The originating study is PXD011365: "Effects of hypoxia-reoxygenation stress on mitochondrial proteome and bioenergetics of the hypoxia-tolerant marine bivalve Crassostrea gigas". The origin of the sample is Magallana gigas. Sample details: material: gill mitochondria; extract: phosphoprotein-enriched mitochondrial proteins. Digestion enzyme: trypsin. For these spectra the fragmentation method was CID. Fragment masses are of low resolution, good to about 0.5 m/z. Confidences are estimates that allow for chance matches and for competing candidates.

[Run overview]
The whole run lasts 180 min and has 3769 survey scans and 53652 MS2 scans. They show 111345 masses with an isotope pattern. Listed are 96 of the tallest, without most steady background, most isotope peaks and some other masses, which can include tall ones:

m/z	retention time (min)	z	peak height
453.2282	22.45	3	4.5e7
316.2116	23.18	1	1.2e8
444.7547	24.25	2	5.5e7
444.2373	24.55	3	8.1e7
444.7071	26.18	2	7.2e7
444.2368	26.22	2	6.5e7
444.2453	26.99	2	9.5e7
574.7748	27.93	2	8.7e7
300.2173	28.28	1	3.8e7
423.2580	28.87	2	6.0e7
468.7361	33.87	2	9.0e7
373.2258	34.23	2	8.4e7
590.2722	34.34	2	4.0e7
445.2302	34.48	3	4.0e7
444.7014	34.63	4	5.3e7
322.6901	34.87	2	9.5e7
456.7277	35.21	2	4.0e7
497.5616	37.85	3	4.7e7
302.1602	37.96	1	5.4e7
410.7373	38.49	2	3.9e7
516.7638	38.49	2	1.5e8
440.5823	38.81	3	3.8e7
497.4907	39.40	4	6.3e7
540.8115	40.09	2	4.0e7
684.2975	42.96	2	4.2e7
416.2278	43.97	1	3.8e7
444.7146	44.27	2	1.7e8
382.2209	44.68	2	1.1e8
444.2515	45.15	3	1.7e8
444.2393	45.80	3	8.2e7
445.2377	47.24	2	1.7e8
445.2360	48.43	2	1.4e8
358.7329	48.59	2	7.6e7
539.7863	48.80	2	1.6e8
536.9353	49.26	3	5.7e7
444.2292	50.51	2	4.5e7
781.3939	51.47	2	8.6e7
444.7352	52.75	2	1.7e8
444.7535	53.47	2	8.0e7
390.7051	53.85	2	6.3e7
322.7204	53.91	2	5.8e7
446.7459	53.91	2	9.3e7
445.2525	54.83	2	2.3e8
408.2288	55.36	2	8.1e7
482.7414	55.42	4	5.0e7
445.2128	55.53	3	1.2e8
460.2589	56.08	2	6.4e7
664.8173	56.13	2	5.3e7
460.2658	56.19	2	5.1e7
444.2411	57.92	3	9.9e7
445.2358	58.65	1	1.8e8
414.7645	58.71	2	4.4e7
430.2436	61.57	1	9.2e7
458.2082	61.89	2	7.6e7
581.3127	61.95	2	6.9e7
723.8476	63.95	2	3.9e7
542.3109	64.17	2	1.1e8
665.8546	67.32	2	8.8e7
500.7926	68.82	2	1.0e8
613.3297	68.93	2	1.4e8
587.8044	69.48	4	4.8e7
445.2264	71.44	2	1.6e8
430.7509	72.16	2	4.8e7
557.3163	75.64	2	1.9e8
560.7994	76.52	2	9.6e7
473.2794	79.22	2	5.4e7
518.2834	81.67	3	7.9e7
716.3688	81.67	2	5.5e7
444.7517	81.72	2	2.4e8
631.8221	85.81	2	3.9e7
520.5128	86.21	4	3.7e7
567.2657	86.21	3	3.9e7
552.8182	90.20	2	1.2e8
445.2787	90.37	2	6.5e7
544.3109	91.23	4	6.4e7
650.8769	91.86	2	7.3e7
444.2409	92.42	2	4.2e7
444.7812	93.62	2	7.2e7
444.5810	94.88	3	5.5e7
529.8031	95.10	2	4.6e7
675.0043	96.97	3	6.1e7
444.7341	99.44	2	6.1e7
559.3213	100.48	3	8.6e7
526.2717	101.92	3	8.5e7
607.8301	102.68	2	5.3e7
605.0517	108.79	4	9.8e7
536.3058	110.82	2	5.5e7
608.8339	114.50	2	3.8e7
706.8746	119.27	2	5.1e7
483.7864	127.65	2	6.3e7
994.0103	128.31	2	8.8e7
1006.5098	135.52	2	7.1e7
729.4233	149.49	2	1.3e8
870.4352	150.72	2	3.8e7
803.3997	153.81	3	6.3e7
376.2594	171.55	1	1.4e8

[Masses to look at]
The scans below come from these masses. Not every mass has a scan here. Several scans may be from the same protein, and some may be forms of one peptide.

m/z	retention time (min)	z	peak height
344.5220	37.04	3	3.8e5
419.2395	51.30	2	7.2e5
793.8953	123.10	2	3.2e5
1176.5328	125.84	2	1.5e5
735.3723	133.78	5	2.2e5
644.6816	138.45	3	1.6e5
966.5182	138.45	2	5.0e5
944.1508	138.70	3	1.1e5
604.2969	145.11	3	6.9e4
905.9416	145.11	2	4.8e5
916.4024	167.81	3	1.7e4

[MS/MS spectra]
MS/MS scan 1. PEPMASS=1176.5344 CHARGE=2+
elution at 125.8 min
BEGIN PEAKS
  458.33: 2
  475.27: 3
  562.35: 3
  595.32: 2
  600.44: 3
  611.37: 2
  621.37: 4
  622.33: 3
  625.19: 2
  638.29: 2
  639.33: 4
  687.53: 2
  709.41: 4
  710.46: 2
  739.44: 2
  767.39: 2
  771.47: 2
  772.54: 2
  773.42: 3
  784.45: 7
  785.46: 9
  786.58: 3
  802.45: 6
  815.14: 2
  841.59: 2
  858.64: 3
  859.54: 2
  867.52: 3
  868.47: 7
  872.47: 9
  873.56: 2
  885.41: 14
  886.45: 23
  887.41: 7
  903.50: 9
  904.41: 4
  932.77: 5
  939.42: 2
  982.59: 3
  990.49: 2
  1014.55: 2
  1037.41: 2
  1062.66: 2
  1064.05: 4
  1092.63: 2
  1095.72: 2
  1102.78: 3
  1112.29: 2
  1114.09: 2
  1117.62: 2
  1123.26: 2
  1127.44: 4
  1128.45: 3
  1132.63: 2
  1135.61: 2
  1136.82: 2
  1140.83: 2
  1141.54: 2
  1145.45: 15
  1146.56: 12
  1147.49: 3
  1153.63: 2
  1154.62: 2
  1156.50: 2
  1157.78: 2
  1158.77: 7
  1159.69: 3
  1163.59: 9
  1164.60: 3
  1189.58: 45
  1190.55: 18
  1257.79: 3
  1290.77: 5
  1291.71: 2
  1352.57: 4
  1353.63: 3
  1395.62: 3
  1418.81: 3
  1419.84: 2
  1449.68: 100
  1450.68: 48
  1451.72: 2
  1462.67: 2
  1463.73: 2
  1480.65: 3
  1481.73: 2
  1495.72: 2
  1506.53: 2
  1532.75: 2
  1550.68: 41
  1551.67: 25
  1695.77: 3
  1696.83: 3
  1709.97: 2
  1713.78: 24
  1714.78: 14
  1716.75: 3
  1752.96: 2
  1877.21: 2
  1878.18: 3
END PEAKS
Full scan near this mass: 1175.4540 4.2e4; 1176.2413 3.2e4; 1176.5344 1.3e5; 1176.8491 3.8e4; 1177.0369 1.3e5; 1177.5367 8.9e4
Peaks accounted for:
mz,ion
475.27,y5
562.35,y6
621.37,b5-18
639.33,b5
709.41,y7
710.46,y7 M+1
784.45,b6-18
785.46,b6-17
786.58,b6-17 M+1
802.45,b6
872.47,y8
873.56,y8 M+1
885.41,b7-18
886.45,b7-17
887.41,b7-17 M+1
903.50,b7
904.41,b7 M+1
982.59,b8-18
1092.63,y10
1135.61,a9
1145.45,b9-18
1163.59,b9
1164.60,b9 M+1
1189.58,y11
1190.55,y11 M+1
1352.57,y12
1353.63,y12 M+1
1449.68,y13
1450.68,y13 M+1
1462.67,b12-18
1463.73,b12-17
1480.65,b12
1481.73,b12 M+1
1532.75,y14-18
1550.68,y14
1551.67,y14 M+1
1695.77,y15-18
1713.78,y15
1714.78,y15 M+1
Peptide candidates:
1. FLNTYYTPYPGYYFSGDGAR [99%]

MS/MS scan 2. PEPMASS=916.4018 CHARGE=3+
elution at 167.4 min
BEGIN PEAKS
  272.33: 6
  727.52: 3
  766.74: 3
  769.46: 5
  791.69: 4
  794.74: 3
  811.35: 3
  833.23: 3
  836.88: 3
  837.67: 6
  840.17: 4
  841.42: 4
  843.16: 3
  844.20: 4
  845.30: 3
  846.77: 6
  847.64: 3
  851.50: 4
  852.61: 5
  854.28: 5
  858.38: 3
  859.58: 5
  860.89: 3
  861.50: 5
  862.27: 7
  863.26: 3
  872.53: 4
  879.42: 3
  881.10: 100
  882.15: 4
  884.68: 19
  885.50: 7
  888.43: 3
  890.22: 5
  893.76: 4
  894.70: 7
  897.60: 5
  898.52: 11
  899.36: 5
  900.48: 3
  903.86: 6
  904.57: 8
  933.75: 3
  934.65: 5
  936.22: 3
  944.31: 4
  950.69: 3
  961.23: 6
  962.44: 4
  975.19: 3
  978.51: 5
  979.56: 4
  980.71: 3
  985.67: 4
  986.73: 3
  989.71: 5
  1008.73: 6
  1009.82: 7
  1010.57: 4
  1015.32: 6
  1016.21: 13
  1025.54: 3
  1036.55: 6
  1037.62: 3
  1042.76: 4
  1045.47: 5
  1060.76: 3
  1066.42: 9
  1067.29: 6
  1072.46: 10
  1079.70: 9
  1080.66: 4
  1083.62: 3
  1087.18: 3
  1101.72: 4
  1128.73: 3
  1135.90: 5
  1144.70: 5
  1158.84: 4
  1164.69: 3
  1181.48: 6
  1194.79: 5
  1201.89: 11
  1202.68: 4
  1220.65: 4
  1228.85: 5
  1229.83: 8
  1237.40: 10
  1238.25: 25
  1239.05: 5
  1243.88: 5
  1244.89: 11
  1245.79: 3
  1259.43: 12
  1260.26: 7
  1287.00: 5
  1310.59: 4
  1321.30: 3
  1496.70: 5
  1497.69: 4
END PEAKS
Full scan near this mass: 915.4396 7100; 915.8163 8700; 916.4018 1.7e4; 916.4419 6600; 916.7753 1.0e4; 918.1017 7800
Peaks accounted for: none made
Peptide candidates: no reliable match

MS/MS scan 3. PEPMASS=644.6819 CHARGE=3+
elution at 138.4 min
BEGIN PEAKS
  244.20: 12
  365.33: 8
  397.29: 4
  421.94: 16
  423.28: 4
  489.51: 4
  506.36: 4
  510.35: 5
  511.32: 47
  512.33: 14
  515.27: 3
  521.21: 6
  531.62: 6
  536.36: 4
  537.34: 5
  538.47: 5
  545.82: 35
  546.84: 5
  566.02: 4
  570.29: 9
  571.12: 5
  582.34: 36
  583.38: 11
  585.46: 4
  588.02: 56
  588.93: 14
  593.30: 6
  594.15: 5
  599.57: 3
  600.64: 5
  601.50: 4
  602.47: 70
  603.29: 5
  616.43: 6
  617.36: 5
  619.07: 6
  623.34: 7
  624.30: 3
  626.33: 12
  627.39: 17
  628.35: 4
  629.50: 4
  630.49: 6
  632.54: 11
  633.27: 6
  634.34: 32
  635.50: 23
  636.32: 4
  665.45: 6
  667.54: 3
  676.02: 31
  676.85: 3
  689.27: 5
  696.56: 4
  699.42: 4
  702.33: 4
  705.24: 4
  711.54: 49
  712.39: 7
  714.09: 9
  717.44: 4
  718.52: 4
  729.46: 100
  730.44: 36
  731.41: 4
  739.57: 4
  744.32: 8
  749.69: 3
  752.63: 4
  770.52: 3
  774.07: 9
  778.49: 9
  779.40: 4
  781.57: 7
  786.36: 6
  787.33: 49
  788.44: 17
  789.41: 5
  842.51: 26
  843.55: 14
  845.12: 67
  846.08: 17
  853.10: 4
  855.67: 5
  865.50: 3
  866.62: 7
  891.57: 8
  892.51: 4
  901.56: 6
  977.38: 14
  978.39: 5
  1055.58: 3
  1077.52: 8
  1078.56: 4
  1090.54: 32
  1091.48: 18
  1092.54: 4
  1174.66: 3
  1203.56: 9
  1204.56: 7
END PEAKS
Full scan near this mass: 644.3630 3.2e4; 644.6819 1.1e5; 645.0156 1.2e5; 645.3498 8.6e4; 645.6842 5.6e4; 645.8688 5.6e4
Peaks accounted for:
mz,ion
244.20,y2
397.29,y4-17
421.94,y8(2+)
506.36,b5
511.32,y5
512.33,y5 M+1
545.82,b10(2+)
582.34,y6
583.38,y6 M+1
602.47,b11(2+)
634.34,b6
676.02,b12(2+)
711.54,b13(2+)
714.09,y13(2+)
729.46,y7
730.44,y7 M+1
842.51,y8
843.55,y8 M+1
845.12,b16(2+)
866.62,y16(2+)
977.38,b9
978.39,b9 M+1
1090.54,b10
1091.48,b10 M+1
1203.56,b11
1204.56,b11 M+1
Peptide candidates:
1. ISSFAQPDMILFAPGLPK [99%]

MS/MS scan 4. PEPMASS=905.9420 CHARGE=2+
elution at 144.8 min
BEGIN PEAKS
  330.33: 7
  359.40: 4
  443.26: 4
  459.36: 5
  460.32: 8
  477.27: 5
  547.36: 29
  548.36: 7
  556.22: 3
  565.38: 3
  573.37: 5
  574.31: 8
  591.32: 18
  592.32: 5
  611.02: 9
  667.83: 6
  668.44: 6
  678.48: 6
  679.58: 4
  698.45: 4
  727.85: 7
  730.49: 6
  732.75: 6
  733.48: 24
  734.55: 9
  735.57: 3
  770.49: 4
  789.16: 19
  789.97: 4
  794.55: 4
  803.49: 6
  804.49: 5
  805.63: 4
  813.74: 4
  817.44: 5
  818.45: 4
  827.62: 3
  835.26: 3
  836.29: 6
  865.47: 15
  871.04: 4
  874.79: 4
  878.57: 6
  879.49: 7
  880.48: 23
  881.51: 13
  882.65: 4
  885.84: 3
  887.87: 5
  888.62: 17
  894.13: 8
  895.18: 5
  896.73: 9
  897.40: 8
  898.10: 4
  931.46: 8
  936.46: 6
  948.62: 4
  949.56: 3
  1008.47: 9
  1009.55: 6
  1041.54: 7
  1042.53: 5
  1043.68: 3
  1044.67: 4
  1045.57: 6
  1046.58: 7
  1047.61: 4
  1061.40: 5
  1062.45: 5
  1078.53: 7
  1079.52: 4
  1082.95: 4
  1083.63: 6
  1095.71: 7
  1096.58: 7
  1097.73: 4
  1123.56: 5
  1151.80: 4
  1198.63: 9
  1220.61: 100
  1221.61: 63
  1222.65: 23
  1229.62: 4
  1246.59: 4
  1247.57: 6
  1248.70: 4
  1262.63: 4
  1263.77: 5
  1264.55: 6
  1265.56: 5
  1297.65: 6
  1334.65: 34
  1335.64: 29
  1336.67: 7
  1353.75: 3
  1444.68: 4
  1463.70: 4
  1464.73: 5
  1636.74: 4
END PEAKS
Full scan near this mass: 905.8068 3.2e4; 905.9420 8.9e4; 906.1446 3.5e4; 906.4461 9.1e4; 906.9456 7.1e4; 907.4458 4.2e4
Peaks accounted for:
mz,ion
359.40,y3
443.26,y4-17
460.32,y4
477.27,b4
547.36,y5
548.36,y5 M+1
573.37,b5-18
574.31,b5-17
591.32,b5
592.32,b5 M+1
611.02,y10(2+)
733.48,y6
734.55,y6 M+1
789.16,y13(2+)
803.49,b7
880.48,y7
881.51,y7 M+1
896.73,p-18(2+)
931.46,b8
1008.47,y8
1009.55,y8 M+1
1061.40,b9-17
1078.53,b9
1079.52,b9 M+1
1123.56,y9
1220.61,y10
1221.61,y10 M+1
1246.59,b10-18
1247.57,b10-17
1248.70,b10-17 M+1
1264.55,b10
1265.56,b10 M+1
1334.65,y11
1335.64,y11 M+1
1463.70,y12
1636.74,b14
Peptide candidates:
1. FSLENPDQFWSTLAR [99%]

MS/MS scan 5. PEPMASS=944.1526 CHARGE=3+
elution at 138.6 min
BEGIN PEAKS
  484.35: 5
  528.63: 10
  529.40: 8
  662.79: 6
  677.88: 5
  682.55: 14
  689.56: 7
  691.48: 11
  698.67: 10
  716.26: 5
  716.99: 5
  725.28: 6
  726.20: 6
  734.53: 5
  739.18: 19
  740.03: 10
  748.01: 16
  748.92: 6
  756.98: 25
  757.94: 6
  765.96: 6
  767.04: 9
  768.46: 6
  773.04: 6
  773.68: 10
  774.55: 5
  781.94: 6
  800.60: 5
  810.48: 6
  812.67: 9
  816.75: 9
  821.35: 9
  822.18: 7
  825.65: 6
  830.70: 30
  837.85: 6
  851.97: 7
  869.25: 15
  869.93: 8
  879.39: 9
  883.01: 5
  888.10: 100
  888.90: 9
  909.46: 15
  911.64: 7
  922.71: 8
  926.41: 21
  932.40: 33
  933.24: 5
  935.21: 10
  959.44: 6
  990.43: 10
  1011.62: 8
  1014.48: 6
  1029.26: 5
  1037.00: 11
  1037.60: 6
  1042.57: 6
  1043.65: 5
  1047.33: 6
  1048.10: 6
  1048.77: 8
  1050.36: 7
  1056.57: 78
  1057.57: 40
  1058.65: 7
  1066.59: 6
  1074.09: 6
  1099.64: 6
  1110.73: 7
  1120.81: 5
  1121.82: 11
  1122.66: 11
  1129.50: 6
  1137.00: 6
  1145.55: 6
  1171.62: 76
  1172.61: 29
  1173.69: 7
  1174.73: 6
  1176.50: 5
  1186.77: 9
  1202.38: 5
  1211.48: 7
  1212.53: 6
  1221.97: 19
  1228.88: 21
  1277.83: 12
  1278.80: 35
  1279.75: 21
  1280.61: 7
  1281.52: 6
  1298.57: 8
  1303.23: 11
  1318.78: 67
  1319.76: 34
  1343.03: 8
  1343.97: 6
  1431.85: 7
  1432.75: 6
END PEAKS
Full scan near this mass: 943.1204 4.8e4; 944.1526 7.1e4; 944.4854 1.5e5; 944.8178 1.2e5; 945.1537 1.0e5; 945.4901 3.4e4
Peaks accounted for:
mz,ion
484.35,b5
691.48,b14-18(2+)
748.01,b15-18(2+)
756.98,b15(2+)
767.04,y14(2+)
773.68,y7
774.55,y7 M+1
810.48,y15(2+)
830.70,b16(2+)
888.10,b17(2+)
909.46,y17-18(2+)
959.44,y9
1056.57,y10
1057.57,y10 M+1
1171.62,y11
1172.61,y11 M+1
1211.48,b12
1212.53,b12 M+1
1228.88,b24(2+)
1298.57,b13
1318.78,y12
1319.76,y12 M+1
1431.85,y13
1432.75,y13 M+1
Peptide candidates:
1. VAANKPDELGDTSTLFDPSVVDAIVEK [99%]

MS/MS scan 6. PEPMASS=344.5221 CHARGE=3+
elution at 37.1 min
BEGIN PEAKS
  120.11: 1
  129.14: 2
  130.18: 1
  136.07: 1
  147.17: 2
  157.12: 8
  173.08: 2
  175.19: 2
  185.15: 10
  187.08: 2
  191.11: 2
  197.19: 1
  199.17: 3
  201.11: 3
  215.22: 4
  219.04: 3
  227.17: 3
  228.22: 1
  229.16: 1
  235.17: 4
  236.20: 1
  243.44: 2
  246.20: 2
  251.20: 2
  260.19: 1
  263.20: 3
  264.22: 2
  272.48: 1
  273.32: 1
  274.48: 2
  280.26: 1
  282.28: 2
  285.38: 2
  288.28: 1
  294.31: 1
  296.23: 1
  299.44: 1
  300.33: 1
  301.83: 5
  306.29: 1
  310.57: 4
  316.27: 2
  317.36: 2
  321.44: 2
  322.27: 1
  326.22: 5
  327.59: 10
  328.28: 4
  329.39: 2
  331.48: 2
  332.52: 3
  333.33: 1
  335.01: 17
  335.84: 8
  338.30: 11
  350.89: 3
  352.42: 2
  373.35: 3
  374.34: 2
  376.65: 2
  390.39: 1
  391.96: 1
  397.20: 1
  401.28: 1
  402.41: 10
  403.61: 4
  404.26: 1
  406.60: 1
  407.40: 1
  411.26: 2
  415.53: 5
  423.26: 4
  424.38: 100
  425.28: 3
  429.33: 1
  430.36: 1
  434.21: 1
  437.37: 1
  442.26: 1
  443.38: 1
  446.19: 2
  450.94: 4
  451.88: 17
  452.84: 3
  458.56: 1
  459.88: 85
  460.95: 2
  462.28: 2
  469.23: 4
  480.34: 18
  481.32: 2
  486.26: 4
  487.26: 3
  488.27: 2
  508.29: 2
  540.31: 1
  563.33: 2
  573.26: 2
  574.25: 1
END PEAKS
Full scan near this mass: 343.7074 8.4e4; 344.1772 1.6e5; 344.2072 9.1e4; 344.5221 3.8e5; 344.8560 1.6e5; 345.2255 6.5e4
Peaks accounted for:
mz,ion
157.12,a2
185.15,b2
424.38,y7(2+)
459.88,y8(2+)
469.23,b4
563.33,y5
Peptide candidates:
1. LAFHESSLK [99%]

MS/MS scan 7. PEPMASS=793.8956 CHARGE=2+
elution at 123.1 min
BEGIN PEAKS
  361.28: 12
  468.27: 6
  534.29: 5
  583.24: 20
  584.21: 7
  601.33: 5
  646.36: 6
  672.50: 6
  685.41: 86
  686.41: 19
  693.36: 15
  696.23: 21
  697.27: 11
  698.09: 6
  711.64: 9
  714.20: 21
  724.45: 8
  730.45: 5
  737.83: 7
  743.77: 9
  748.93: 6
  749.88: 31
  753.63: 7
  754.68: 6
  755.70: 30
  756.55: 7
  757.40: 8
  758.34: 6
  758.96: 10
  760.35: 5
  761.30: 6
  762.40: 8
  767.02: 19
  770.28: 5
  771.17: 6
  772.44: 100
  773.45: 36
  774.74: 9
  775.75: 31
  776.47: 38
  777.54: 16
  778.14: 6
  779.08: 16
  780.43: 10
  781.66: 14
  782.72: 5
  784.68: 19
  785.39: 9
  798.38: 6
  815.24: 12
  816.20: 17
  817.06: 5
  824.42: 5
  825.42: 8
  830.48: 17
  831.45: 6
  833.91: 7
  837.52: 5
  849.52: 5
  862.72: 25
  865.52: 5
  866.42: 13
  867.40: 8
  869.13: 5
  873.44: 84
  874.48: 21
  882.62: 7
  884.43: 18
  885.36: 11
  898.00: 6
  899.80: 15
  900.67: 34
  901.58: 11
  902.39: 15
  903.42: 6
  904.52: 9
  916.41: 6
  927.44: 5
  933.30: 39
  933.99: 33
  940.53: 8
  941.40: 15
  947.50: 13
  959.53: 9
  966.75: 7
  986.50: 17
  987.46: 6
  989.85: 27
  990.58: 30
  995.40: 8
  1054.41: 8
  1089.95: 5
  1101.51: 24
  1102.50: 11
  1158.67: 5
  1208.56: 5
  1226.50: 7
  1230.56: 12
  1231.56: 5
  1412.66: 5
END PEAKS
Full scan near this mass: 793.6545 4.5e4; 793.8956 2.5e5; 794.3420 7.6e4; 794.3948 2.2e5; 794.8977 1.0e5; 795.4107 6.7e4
Peaks accounted for:
mz,ion
361.28,y2
468.27,b4-18
583.24,b5-18
601.33,b5
672.50,y11(2+)
685.41,y5
686.41,y5 M+1
696.23,b6-18
714.20,b6
772.44,y6
773.45,y6 M+1
798.38,b7-17
815.24,b7
873.44,y7
874.48,y7 M+1
884.43,b8-18
902.39,b8
903.42,b8 M+1
986.50,y8
987.46,y8 M+1
1101.51,y9
1102.50,y9 M+1
1208.56,b11-18
1226.50,b11
1230.56,y10
1231.56,y10 M+1
1412.66,b12
Peptide candidates:
1. ENLEDLTSPNLWR [99%]

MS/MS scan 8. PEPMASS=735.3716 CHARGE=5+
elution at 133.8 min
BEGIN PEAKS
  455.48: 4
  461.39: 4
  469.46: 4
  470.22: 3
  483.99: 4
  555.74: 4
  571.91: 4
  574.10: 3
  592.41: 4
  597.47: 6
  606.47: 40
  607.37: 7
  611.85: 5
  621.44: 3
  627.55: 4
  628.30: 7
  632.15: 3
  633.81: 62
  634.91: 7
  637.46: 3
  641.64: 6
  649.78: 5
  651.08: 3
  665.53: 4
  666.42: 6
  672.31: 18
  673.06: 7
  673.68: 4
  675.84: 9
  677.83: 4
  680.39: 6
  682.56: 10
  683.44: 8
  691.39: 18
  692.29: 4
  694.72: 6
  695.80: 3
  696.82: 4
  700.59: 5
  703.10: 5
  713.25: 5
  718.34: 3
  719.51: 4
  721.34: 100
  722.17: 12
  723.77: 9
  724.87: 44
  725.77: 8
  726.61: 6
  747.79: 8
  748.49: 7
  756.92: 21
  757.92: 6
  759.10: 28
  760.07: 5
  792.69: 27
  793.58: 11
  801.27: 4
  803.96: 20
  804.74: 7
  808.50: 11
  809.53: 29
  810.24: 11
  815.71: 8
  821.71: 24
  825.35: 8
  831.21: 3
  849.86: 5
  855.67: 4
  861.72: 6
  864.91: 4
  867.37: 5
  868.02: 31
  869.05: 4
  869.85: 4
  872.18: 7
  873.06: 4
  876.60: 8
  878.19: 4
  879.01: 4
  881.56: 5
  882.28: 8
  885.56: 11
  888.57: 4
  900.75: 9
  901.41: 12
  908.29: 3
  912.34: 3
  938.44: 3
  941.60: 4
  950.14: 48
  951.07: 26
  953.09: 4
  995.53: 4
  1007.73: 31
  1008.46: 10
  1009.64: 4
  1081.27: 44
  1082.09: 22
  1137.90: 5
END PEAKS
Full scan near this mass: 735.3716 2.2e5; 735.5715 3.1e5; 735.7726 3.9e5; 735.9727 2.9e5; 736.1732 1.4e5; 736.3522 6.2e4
Peaks accounted for:
mz,ion
606.47,b12(2+)
633.81,y17(3+)
672.31,y18(3+)
721.34,y19(3+)
756.92,b15(2+)
759.10,y13(2+) or y20(3+)
792.69,y21(3+)
808.50,y14(2+) or b8-17
821.71,y22(3+) or b16-18(2+)
825.35,b8
901.41,y16(2+)
950.14,y17(2+)
995.53,b10
1007.73,y18(2+)
1081.27,y19(2+)
Peptide candidates:
1. VAANKPDELGDTSTLFDPSVVDAIVEKHEEVYGK [99%]

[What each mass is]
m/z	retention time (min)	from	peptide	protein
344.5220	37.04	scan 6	LAFHESSLK	Uncharacterized protein (A0A8W8NXS6)
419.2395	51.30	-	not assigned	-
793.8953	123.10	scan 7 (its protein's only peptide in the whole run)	ENLEDLTSPNLWR	Aquaporin-4 (A0A8W8JWW8) (rests on one peptide)
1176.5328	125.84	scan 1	FLNTYYTPYPGYYFSGDGAR	Acetyl-coenzyme A synthetase (A0A8W8HUC6)
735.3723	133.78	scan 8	VAANKPDELGDTSTLFDPSVVDAIVEKHEEVYGK	Acetyl-coenzyme A synthetase (A0A8W8HUC6)
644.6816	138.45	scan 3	ISSFAQPDMILFAPGLPK	Acetyl-coenzyme A synthetase (A0A8W8HUC6)
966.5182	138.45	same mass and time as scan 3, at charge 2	ISSFAQPDMILFAPGLPK	Acetyl-coenzyme A synthetase (A0A8W8HUC6)
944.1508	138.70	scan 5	VAANKPDELGDTSTLFDPSVVDAIVEK	Acetyl-coenzyme A synthetase (A0A8W8HUC6)
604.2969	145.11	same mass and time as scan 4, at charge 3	FSLENPDQFWSTLAR	Acetyl-coenzyme A synthetase (A0A8W8HUC6)
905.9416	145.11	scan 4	FSLENPDQFWSTLAR	Acetyl-coenzyme A synthetase (A0A8W8HUC6)
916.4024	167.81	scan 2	not assigned	-

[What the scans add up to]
- Scans 1, 3, 4, 5 and 8: 5 peptides of Acetyl-coenzyme A synthetase (A0A8W8HUC6, Magallana gigas). These scans cover residues 60-74, 512-531, 616-633 and 647-680 of its 682 residues.